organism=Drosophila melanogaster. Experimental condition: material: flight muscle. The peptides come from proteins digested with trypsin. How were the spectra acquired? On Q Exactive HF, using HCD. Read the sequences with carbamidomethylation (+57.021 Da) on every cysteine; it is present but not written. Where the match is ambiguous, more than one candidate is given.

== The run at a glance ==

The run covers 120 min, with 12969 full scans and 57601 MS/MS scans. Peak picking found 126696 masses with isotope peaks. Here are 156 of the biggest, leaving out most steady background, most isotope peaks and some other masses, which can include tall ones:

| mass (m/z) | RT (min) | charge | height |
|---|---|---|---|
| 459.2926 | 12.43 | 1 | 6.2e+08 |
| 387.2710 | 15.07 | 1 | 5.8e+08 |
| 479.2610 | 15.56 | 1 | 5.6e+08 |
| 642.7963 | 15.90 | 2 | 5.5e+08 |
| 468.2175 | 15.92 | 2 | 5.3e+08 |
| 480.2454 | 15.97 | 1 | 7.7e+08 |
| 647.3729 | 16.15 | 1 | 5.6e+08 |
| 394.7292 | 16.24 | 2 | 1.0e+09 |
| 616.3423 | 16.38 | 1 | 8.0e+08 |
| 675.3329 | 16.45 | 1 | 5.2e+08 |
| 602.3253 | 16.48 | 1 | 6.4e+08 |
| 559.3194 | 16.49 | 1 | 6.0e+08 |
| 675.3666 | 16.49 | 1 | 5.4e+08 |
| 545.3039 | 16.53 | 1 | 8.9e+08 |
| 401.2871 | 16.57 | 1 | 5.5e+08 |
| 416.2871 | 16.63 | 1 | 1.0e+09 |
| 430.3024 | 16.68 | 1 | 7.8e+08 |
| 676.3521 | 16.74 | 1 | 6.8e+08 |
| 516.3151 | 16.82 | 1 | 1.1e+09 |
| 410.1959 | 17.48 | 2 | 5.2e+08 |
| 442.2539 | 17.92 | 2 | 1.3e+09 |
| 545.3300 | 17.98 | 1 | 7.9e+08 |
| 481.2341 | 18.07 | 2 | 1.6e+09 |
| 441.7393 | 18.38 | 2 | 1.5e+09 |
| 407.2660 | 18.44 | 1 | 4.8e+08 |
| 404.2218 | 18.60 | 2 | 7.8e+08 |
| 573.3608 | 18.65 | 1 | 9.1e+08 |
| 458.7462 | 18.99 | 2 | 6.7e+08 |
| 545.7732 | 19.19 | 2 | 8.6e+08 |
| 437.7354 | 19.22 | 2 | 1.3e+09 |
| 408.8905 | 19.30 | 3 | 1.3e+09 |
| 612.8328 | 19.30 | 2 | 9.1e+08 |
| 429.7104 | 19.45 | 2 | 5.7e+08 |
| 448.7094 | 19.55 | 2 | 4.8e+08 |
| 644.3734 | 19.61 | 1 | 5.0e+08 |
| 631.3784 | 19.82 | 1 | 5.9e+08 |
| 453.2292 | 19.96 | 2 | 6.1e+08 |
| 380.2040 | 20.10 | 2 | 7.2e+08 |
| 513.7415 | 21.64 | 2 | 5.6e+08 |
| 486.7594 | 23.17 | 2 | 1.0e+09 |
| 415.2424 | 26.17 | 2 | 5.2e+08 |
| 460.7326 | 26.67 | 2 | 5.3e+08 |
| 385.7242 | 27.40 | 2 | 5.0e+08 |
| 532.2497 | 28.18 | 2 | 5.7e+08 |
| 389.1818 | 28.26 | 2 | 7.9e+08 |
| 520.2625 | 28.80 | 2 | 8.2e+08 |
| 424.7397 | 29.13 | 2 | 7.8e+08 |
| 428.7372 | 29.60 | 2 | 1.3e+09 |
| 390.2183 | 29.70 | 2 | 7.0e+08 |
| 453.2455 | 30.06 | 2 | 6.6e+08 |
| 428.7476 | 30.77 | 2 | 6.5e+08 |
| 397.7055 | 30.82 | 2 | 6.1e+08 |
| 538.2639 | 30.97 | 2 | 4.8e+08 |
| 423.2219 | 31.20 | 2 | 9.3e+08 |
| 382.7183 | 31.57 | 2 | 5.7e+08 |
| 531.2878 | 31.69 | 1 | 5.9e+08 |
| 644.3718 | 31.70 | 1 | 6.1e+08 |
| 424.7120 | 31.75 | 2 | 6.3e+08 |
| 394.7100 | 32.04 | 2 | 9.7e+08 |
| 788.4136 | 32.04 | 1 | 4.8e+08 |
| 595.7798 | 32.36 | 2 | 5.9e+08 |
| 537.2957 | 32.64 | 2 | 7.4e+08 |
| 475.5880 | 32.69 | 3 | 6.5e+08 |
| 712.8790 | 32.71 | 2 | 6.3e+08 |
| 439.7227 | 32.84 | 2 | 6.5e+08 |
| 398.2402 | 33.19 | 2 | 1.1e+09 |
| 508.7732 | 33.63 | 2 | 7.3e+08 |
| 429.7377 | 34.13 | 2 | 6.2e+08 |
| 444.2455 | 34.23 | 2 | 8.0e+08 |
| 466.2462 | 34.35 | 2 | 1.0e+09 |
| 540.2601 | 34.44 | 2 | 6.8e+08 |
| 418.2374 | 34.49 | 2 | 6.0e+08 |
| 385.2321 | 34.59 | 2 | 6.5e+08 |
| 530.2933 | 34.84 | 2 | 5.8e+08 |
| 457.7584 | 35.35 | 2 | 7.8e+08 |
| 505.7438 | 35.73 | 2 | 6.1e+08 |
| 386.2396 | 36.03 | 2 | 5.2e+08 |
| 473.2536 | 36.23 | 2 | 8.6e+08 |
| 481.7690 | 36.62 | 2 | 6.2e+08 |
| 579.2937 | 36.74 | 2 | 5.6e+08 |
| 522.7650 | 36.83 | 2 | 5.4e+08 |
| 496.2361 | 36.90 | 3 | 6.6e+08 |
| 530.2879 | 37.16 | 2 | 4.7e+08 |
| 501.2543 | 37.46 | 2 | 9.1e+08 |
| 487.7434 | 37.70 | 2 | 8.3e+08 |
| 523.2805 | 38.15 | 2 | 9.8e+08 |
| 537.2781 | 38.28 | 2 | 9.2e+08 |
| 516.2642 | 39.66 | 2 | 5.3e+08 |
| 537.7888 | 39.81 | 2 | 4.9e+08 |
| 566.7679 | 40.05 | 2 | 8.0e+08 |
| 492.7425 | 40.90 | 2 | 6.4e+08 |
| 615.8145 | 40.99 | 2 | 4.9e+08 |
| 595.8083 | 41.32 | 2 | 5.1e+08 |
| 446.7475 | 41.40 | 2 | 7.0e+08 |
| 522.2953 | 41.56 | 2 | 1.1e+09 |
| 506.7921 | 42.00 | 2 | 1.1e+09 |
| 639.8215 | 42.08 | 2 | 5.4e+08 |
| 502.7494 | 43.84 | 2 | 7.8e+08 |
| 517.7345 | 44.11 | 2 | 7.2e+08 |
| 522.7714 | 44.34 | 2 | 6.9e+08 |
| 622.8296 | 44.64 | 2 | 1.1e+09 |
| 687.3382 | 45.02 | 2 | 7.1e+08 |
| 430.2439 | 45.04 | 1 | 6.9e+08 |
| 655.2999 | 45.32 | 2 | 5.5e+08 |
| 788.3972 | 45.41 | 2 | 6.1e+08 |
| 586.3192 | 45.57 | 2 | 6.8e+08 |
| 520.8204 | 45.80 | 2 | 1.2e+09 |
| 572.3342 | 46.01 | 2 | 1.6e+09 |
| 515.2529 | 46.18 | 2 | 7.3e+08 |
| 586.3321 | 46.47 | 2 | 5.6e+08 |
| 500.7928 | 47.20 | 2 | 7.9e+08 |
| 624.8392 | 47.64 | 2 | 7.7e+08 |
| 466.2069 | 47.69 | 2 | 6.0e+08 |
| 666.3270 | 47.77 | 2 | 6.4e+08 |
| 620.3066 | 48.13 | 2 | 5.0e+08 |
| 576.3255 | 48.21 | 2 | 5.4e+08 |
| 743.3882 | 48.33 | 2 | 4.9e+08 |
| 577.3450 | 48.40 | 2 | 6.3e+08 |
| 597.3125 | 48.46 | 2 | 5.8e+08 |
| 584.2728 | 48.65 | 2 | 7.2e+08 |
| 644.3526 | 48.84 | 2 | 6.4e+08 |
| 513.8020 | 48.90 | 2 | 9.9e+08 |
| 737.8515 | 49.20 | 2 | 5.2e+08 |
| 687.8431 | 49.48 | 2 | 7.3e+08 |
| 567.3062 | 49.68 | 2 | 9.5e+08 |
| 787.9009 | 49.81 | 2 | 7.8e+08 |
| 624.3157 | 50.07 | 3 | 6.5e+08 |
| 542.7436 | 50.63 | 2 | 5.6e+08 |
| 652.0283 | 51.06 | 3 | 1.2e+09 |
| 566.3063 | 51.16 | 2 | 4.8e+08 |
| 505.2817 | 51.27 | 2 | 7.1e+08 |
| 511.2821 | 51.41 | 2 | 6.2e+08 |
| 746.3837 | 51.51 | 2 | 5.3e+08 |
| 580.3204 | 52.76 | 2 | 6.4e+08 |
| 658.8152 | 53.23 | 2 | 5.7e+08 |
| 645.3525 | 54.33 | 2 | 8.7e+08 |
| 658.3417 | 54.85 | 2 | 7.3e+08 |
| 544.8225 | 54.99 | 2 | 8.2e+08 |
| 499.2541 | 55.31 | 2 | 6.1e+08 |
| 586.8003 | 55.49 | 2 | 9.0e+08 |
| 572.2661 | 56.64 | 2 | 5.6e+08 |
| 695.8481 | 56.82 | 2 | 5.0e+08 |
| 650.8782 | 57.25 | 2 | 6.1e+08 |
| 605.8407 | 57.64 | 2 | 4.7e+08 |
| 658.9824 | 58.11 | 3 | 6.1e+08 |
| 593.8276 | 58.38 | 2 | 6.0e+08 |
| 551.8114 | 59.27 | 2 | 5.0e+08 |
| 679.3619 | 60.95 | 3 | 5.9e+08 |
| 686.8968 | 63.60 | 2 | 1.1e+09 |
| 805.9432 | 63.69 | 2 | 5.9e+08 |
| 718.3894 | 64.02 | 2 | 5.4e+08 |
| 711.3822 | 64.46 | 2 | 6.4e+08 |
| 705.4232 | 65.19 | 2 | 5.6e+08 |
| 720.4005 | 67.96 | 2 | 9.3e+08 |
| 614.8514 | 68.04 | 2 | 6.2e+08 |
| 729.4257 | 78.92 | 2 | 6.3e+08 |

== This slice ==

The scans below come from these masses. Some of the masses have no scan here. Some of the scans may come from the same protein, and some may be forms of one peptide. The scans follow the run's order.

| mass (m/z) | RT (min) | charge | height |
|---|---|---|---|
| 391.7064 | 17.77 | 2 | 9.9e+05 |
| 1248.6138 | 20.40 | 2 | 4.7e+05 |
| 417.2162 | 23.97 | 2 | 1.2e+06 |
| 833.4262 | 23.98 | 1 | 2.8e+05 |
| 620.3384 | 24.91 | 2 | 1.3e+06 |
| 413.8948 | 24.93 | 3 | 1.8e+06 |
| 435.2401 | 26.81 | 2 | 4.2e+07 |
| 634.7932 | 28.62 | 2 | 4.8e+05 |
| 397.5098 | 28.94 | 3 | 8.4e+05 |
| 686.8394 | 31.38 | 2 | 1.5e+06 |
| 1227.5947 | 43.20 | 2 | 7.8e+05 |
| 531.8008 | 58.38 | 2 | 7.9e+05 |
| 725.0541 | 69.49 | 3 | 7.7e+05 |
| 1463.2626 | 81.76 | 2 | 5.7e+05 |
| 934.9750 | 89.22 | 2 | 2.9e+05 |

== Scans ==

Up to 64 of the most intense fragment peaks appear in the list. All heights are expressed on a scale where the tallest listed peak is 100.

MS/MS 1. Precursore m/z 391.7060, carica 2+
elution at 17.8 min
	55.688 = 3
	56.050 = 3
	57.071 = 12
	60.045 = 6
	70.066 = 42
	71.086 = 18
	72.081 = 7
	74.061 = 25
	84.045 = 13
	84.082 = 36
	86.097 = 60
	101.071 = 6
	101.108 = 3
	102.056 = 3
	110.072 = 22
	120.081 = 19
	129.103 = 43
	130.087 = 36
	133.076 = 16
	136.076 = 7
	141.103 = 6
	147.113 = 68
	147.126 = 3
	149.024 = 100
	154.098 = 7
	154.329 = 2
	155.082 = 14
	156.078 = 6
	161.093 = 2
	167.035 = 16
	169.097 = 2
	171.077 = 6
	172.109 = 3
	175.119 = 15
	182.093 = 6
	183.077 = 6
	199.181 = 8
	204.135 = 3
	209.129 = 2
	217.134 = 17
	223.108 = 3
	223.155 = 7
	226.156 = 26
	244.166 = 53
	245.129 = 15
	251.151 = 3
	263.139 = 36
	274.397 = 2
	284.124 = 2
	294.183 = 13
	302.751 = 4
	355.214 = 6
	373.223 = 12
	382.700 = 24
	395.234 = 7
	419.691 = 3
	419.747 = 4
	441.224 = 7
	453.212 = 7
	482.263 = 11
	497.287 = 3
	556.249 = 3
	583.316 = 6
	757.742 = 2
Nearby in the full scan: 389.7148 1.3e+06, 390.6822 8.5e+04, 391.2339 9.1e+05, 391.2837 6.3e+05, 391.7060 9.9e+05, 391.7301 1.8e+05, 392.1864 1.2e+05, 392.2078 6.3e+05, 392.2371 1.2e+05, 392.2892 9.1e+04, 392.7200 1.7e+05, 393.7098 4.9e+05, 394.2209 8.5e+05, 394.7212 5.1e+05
Peak identities: {"y1 +K": 147.113, "y2 +F": 294.183, "y3 +T": 395.234, "y4 +S": 482.263, "y5 +T": 583.316, "y1-H2O": 129.103, "y1-NH3": 130.087, "b2-H2O": 182.093, "b2-NH3": 183.077, "b3-NH3": 284.124, "a1": 101.071, "a2": 172.109, "p-H2O^2": 382.700, "imm(S)": 60.045, "imm(T)": 74.061, "imm(Q-NH3)": 84.045, "imm(K-NH3)": 84.082, "imm(K)": 101.108, "imm(F)": 120.081}
Possible identities:
1) QATSTFK | 99%

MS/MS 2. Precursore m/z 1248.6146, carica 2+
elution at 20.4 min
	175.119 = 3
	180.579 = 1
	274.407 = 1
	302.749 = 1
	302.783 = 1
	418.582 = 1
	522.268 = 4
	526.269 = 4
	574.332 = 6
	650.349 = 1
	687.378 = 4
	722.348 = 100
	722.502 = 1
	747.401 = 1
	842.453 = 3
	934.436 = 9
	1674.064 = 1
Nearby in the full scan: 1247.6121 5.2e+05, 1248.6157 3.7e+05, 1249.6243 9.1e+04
Peak identities: none
Possible identities: unidentified

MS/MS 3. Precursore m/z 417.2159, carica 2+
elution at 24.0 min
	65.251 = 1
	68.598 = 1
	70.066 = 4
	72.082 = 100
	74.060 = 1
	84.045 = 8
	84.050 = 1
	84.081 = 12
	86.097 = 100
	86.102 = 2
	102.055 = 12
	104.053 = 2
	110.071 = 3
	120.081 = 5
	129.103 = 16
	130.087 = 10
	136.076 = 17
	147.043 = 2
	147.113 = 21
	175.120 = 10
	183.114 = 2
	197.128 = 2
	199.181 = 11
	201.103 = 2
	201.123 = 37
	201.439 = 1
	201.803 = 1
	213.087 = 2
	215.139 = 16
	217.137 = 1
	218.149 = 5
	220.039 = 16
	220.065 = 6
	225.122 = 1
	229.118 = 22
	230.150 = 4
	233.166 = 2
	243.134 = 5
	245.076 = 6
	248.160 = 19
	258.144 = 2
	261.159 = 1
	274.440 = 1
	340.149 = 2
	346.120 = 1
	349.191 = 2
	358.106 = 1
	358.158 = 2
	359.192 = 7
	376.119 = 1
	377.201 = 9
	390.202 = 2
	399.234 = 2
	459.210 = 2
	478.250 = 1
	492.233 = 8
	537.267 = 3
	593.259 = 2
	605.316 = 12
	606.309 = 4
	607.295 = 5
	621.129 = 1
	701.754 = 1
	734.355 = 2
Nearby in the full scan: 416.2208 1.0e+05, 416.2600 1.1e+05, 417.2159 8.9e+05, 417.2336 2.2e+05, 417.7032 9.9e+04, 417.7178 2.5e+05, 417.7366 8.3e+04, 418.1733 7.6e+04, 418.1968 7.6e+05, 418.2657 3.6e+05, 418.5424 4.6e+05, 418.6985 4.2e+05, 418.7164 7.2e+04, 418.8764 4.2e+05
Peak identities: {"y1 +K": 147.113, "y2 +T": 248.160, "y3 +E": 377.201, "y4 +D": 492.233, "y5 +I": 605.316, "y6 +E": 734.355, "b2 +VE": 229.118, "y1-H2O": 129.103, "y1-NH3": 130.087, "y2-H2O": 230.150, "y3-H2O": 359.192, "a2": 201.123, "int. EI-CO": 215.139, "int. EI-H2O": 225.122, "int. EI": 243.134, "int. DE": 245.076, "int. EID-H2O": 340.149, "int. EID": 358.158, "int. IDET": 459.210, "imm(V)": 72.082, "imm(T)": 74.060, "imm(E-H2O)": 84.045, "imm(K-NH3)": 84.081, "imm(L/I)": 86.097, "imm(E)": 102.055}
Possible identities:
1) VEIDETK | 99%

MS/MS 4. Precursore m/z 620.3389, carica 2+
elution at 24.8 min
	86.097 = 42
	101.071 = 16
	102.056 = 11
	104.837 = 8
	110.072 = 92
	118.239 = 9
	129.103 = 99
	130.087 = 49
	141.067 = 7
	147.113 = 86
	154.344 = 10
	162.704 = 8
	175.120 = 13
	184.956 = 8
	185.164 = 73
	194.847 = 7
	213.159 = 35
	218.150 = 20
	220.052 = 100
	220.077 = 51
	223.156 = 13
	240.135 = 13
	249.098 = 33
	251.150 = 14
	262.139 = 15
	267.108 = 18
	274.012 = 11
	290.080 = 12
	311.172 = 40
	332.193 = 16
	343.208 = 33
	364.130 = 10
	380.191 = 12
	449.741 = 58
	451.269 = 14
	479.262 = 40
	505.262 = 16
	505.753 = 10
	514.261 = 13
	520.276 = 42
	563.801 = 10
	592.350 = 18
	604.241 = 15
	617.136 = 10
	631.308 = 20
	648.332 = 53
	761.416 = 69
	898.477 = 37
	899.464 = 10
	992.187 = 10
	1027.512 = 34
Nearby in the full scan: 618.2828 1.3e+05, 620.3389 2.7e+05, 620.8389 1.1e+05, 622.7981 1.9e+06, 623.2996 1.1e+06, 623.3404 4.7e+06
Peak identities: {"y1 +K": 147.113, "y2 +A": 218.150, "y6": 520.276, "y7 +Q": 648.332, "y8 +I": 761.416, "y9 +H": 898.477, "y9^2": 449.741, "y10 +E": 1027.512, "y10^2": 514.261, "y11^2 +V": 563.801, "b2 +LV": 213.159, "b4 +EH": 479.262, "b5 +I": 592.350, "y1-H2O": 129.103, "y1-NH3": 130.087, "y7-NH3": 631.308, "y10-H2O^2": 505.262, "y10-NH3^2": 505.753, "a2": 185.164, "a4": 451.269, "int. HI-CO": 223.156, "int. EH-H2O": 249.098, "int. HI": 251.150, "int. EH": 267.108, "int. EHI": 380.191, "imm(L/I)": 86.097, "imm(Q)": 101.071, "imm(E)": 102.056, "imm(H)": 110.072}
Possible identities:
1) LVEHIQGSSAAK | 99%

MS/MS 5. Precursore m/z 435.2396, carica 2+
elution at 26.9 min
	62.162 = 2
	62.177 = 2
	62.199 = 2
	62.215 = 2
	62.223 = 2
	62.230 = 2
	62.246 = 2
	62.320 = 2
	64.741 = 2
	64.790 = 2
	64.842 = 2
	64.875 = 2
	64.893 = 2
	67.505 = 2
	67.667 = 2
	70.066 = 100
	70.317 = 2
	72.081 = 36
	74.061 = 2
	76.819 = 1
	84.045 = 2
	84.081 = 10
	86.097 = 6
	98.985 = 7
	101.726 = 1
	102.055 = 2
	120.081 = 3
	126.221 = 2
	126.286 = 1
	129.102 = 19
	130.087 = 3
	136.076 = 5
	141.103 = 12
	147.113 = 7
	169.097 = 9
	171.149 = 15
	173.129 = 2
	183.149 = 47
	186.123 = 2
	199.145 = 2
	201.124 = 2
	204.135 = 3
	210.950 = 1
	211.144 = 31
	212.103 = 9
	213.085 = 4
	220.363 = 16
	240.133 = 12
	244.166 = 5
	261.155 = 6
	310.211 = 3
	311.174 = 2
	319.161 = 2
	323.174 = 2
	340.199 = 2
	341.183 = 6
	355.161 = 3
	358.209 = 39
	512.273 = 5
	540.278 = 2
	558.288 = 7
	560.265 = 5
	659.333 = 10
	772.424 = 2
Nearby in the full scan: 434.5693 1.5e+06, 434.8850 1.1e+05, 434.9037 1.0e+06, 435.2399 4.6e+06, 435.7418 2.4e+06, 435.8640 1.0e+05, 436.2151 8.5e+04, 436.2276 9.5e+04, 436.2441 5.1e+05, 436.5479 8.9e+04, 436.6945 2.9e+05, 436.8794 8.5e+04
Peak identities: {"y1 +K": 147.113, "y2 +N": 261.155, "y3 +P": 358.209, "y5 +SD": 560.265, "y6 +V": 659.333, "y7 +L": 772.424, "b2 +PL": 211.144, "b3 +V": 310.211, "b5 +SD": 512.273, "y1-H2O": 129.102, "y1-NH3": 130.087, "y3-H2O": 340.199, "y3-NH3": 341.183, "a2": 183.149, "int. PN": 212.103, "int. DP": 213.085, "imm(P)": 70.066, "imm(V)": 72.081, "imm(K-NH3)": 84.081, "imm(L/I)": 86.097}
Possible identities:
1) PLVSDPNK | 80%

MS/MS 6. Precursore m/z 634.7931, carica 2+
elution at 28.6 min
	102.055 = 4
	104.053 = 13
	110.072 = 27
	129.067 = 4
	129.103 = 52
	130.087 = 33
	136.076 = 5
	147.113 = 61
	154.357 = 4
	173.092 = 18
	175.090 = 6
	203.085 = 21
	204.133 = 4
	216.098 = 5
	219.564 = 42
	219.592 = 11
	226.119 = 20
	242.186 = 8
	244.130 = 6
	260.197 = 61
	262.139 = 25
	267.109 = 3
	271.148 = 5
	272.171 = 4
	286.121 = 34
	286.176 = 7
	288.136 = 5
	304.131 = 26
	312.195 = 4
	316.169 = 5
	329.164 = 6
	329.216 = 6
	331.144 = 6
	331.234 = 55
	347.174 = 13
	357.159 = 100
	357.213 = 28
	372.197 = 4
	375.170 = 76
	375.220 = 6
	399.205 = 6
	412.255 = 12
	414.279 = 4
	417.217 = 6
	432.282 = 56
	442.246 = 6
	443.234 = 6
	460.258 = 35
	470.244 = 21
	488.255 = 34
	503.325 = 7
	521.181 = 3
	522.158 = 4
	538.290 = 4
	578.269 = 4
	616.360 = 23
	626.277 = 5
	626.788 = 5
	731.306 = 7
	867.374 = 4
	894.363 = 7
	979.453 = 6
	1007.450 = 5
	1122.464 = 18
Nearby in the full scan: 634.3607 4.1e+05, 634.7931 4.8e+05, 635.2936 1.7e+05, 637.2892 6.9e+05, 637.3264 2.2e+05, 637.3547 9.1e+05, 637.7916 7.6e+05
Peak identities: {"y1 +K": 147.113, "y2 +D": 262.139, "y3 +L": 375.220, "y4 +Y": 538.290, "b2 +NT": 216.098, "b6": 731.306, "b7 +Y": 894.363, "b8 +L": 1007.450, "b9 +D": 1122.464, "y1-H2O": 129.103, "y1-NH3": 130.087, "y2-H2O": 244.130, "y3-H2O": 357.213, "a8": 979.453, "p-NH3^2": 626.277, "imm(E)": 102.055, "imm(Y)": 136.076}
Possible identities:
1) NTEDRDYLDK | 95%
2) NTERDDYLDK | 5%

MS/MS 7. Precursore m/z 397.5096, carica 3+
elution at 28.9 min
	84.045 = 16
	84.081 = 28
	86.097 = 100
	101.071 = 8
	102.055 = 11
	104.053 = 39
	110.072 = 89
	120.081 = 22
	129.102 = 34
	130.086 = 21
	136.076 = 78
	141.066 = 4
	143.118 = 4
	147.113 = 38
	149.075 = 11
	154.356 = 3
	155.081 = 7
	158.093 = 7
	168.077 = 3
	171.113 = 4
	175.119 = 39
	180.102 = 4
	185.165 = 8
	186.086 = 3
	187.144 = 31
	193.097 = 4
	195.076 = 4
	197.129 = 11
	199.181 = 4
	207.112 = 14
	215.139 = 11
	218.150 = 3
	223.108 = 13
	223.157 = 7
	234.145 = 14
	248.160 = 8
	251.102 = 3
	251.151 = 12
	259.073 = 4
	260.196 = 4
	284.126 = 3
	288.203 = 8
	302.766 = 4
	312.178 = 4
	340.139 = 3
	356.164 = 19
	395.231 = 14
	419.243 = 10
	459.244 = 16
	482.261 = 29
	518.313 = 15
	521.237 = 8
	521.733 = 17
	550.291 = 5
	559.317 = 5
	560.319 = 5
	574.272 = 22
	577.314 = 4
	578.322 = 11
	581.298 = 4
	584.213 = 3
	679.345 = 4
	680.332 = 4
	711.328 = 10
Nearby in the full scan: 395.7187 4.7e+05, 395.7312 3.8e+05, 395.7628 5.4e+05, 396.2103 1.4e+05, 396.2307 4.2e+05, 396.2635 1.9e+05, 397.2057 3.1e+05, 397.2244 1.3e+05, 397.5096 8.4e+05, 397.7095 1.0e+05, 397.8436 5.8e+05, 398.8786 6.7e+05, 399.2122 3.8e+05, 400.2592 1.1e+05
Peak identities: {"y1 +R": 175.119, "y2 +H": 312.178, "y3 +F": 459.244, "y4 +D": 574.272, "y5 +H": 711.328, "y5^2": 356.164, "y1-NH3": 158.093, "y8-H2O^2": 521.237, "y8-NH3^2": 521.733, "imm(Q-NH3)": 84.045, "imm(Q)": 101.071, "imm(M)": 104.053, "imm(H)": 110.072, "imm(F)": 120.081, "imm(Y)": 136.076}
Possible identities:
1) MQGYHDFHR | 95%

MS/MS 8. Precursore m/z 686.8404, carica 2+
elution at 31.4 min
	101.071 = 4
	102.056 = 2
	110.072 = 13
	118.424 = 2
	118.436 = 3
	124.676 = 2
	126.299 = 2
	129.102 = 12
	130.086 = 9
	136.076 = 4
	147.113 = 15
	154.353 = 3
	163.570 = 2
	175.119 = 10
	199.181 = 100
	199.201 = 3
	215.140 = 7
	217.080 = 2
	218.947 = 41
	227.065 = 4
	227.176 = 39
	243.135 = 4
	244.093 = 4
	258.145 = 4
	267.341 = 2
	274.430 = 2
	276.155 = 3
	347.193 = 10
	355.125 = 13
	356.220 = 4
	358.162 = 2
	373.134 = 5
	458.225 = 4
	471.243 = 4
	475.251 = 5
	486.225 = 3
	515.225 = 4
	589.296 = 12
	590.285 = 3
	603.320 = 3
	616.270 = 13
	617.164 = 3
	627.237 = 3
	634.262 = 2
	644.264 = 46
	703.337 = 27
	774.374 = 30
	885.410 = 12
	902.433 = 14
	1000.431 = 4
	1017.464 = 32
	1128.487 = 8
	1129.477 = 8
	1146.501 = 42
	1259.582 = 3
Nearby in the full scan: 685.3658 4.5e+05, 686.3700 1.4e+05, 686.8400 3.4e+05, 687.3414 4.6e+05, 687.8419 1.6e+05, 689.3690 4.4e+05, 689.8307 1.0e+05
Peak identities: {"y1 +K": 147.113, "y2 +E": 276.155, "y3 +A": 347.193, "y4 +Q": 475.251, "y5 +N": 589.296, "y6 +N": 703.337, "y7 +A": 774.374, "y8 +Q": 902.433, "y9 +D": 1017.464, "y10 +E": 1146.501, "y11 +L": 1259.582, "b2 +LL": 227.176, "b3 +E": 356.220, "b4 +D": 471.243, "y1-H2O": 129.102, "y1-NH3": 130.086, "y2-H2O": 258.145, "y4-NH3": 458.225, "y8-NH3": 885.410, "y9-NH3": 1000.431, "y10-H2O": 1128.487, "y10-NH3": 1129.477, "a2": 199.181, "int. LE-CO": 215.140, "int. LE": 243.135, "int. DQ": 244.093, "int. EDQ-H2O": 355.125, "int. LED": 358.162, "int. EDQ": 373.134, "imm(Q)": 101.071, "imm(E)": 102.056}
Possible identities:
1) LLEDQANNQAEK | 99%

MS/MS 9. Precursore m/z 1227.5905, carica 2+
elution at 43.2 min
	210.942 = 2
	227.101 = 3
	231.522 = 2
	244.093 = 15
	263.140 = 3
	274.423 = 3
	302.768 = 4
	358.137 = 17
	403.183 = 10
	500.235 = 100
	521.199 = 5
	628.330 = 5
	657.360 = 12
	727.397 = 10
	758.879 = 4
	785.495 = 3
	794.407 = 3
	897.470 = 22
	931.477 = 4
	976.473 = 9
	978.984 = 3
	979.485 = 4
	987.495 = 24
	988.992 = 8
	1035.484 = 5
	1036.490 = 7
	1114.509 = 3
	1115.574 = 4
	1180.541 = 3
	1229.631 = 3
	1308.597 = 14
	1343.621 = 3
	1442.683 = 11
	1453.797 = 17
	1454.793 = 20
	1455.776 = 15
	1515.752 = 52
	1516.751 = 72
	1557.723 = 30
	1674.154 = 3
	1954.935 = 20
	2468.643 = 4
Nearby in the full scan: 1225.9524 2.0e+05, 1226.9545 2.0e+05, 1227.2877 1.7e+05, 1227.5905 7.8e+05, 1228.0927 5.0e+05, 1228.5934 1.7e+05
Peak identities: {"y4": 403.183, "y5 +P": 500.235, "y6 +K": 628.330, "y9 +PTA": 897.470, "b2 +VY": 263.140, "b9": 1114.509, "b11 +TQ": 1343.621, "b12 +V": 1442.683, "b13 +D": 1557.723, "b17": 1954.935}
Possible identities:
1) VYIEQEQHSTQVDPTAKPPESA | 90%

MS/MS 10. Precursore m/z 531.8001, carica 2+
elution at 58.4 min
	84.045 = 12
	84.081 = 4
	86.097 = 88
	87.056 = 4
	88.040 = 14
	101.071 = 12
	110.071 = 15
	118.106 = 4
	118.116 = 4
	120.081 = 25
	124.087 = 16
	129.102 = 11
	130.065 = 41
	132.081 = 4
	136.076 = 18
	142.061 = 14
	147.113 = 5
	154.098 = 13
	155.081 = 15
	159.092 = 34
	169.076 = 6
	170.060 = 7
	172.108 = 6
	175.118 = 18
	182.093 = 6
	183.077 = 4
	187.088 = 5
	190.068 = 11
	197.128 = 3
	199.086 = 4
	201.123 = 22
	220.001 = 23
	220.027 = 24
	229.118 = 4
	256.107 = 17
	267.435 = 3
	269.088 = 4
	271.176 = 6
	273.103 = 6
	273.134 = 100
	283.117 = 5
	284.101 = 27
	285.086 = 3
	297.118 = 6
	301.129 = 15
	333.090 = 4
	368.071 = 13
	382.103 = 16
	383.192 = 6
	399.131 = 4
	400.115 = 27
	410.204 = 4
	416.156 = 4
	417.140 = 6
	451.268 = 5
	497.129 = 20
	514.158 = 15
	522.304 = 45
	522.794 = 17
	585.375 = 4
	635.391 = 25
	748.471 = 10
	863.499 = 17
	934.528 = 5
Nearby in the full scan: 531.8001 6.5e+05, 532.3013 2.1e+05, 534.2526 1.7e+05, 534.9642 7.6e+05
Peak identities: {"y1 +R": 175.118, "y3 +YL": 451.268, "y4 +A": 522.304, "y5 +I": 635.391, "y6 +L": 748.471, "y7 +D": 863.499, "y8 +A": 934.528, "y2-NH3": 271.176, "b2-H2O": 182.093, "b2-NH3": 183.077, "b3-H2O": 297.118, "b4-H2O": 410.204, "a1": 101.071, "a2": 172.108, "p-H2O^2": 522.794, "imm(Q-NH3)": 84.045, "imm(L/I)": 86.097, "imm(D)": 88.040, "imm(Y)": 136.076}
Possible identities:
1) QADLIAYLR | 99%

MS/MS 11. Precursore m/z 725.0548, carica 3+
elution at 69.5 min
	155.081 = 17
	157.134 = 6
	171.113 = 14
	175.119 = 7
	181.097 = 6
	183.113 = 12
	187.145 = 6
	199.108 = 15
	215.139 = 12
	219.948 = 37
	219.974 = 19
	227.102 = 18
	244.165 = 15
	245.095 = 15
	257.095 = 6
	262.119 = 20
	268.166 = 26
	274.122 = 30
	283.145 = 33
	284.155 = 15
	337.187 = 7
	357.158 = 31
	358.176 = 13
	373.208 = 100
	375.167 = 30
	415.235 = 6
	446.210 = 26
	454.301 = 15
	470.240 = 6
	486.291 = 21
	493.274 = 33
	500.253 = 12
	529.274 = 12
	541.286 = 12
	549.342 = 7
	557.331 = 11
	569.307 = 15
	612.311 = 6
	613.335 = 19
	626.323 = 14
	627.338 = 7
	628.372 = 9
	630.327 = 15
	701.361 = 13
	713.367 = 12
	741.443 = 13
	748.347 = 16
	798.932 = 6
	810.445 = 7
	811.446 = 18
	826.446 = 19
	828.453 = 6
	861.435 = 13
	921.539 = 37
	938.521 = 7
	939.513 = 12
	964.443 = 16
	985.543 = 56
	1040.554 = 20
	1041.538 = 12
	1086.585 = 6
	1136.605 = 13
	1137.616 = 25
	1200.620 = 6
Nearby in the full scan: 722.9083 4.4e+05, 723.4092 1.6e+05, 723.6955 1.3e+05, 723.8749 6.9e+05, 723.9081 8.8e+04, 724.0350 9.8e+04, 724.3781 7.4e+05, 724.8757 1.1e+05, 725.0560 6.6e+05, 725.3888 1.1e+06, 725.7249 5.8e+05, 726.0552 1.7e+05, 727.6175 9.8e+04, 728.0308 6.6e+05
Peak identities: {"y3 +PEK": 373.208, "y4 +L": 486.291, "y5 +A": 557.331, "y6 +A": 628.372, "y7 +L": 741.443, "y9 +PM[Oxidation]": 985.543, "y9^2": 493.274, "y10 +T": 1086.585, "y11 +N": 1200.620, "b2 +IC": 274.122, "b3 +T": 375.167, "b7": 713.367, "b8 +L": 826.446, "y9-CH4SO": 921.539, "y15-H2O^2": 798.932, "b3-H2O": 357.158, "b4-H2O": 470.240, "b5-H2O": 541.286, "int. PGL": 268.166, "int. PGLF": 415.235, "int. CTIA": 446.210, "int. PM[Oxidation]LAA": 500.253, "int. PGLFN": 529.274, "int. PM[Oxidation]LAAL": 613.335, "int. PGLFNT": 630.327}
Possible identities:
1) ICTIAPGLFNTPM[Oxidation]LAALPEK | 99%

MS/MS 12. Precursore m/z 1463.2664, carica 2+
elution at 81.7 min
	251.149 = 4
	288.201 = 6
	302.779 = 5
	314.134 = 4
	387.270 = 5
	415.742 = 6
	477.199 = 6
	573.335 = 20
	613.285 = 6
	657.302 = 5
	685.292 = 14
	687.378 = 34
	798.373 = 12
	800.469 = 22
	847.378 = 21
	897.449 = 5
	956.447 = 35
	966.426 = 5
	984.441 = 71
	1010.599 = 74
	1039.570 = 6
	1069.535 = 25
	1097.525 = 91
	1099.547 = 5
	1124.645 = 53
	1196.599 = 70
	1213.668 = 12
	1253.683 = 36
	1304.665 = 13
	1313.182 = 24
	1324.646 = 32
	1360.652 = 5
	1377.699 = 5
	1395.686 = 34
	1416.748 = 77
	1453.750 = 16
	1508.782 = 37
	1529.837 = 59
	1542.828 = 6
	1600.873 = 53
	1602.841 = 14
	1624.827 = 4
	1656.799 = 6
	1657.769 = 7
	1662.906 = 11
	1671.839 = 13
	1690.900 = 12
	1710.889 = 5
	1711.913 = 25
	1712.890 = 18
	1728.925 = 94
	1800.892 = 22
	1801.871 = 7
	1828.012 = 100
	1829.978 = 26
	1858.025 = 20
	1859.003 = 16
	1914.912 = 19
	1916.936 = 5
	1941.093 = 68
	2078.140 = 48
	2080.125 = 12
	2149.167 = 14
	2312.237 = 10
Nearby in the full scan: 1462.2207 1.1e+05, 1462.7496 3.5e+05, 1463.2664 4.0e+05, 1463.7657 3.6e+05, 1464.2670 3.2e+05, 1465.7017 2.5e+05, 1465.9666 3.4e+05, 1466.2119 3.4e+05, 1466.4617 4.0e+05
Peak identities: {"y2 +IR": 288.201, "y3 +V": 387.270, "y5 +GE": 573.335, "y6 +N": 687.378, "y7 +L": 800.469, "y9 +PL": 1010.599, "y10 +N": 1124.645, "y11 +E": 1253.683, "y12 +Y": 1416.748, "y13 +I": 1529.837, "y14 +A": 1600.873, "y15 +Q": 1728.925, "y16 +V": 1828.012, "y17 +L": 1941.093, "y18 +H": 2078.140, "y18^2": 1039.570, "y19 +A": 2149.167, "y20 +Y": 2312.237, "y23^2 +PSE": 1313.182, "y24^2 +E": 1377.699, "b6": 613.285, "b8 +YA": 847.378, "b9 +H": 984.441, "b10 +L": 1097.525, "b11 +V": 1196.599, "b12 +Q": 1324.646, "b13 +A": 1395.686, "b14 +I": 1508.782, "b15 +Y": 1671.839, "b16 +E": 1800.892, "b17 +N": 1914.912, "y15-H2O": 1710.889, "y15-NH3": 1711.913, "y23-NH3^2": 1304.665, "b9-H2O": 966.426, "a9": 956.447, "a10": 1069.535, "p-H2O^2": 1453.750, "int. HL": 251.149, "int. EPS": 314.134, "int. PSEY": 477.199, "int. PSEYAH": 685.292}
Possible identities:
1) LGEPSEYAHLVQAIYENPLLNGEVIR with an M+1 precursor | 99%

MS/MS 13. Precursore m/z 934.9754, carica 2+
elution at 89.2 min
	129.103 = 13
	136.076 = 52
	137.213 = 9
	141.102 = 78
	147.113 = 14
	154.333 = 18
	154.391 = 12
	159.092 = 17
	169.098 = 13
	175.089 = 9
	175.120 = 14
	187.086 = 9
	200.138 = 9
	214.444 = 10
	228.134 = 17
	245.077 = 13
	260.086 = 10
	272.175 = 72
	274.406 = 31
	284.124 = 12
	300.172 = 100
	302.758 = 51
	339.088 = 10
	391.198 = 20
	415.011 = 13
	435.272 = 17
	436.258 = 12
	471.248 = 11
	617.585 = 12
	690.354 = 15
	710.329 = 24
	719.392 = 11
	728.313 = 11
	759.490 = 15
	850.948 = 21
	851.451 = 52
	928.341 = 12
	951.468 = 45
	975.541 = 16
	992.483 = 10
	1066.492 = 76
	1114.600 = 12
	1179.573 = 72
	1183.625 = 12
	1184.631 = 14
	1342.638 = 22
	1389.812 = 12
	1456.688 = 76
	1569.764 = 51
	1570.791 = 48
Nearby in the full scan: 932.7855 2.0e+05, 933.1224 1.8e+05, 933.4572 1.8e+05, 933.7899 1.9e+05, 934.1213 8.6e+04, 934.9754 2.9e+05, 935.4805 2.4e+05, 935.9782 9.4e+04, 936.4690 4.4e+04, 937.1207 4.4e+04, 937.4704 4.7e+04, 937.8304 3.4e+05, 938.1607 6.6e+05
Peak identities: {"y1 +R": 175.120, "y3 +LF": 435.272, "y5 +CD": 710.329, "y7 +QI": 951.468, "y8 +D": 1066.492, "y9 +L": 1179.573, "y10 +Y": 1342.638, "y11 +N": 1456.688, "y12 +L": 1569.764, "b2 +IW": 300.172, "b5 +LNY": 690.354, "a2": 272.175, "int. LN-CO": 200.138, "int. LN": 228.134, "int. LNY": 391.198, "imm(Y)": 136.076, "imm(W)": 159.092}
Possible identities:
1) IWLNYLDQICDLFR | 99%

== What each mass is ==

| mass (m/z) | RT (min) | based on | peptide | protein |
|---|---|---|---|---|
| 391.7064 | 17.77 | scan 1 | QATSTFK | mys |
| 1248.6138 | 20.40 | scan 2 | no label | - |
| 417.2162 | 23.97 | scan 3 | VEIDETK | mys |
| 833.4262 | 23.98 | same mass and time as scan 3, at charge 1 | VEIDETK | mys |
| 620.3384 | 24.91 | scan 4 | LVEHIQGSSAAK | mys |
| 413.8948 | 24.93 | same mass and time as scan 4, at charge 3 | LVEHIQGSSAAK | mys |
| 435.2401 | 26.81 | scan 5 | PLVSDPNK (uncertain) | Gpo1, if the peptide is right |
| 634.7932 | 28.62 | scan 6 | NTEDRDYLDK | Mical |
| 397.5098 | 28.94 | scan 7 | MQGYHDFHR | Transmembrane protein 192 (B5RJF0) |
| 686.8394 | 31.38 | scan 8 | LLEDQANNQAEK | Mical |
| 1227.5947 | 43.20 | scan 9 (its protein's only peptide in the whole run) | VYIEQEQHSTQVDPTAKPPESA | sloth2 (rests on one peptide) |
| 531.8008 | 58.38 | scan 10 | QADLIAYLR | Transmembrane protein 192 (B5RJF0) |
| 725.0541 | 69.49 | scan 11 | ICTIAPGLFNTPM[Oxidation]LAALPEK | scu |
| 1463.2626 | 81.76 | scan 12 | LGEPSEYAHLVQAIYENPLLNGEVIR with an M+1 precursor | scu |
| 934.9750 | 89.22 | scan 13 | IWLNYLDQICDLFR | Mical |

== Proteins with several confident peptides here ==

- Scans 1, 3 and 4: 3 peptides of Integrin beta-PS (mys, P11584). These scans cover residues 389-400, 730-736 and 833-839 of its 846 residues.
- Scans 6, 8 and 13: 3 peptides of [F-actin]-monooxygenase Mical (Mical, Q86BA1). These scans cover residues 656-669, 1690-1701 and 2297-2306 of its 4723 residues.
- Scans 7 and 10: 2 peptides of Transmembrane protein 192 (B5RJF0). These scans cover residues 129-137 and 248-256 of its 282 residues.
- Scans 11 and 12: 2 peptides of 3-hydroxyacyl-CoA dehydrogenase type-2 (scu, O18404). These scans cover residues 187-206 and 221-246 of its 255 residues.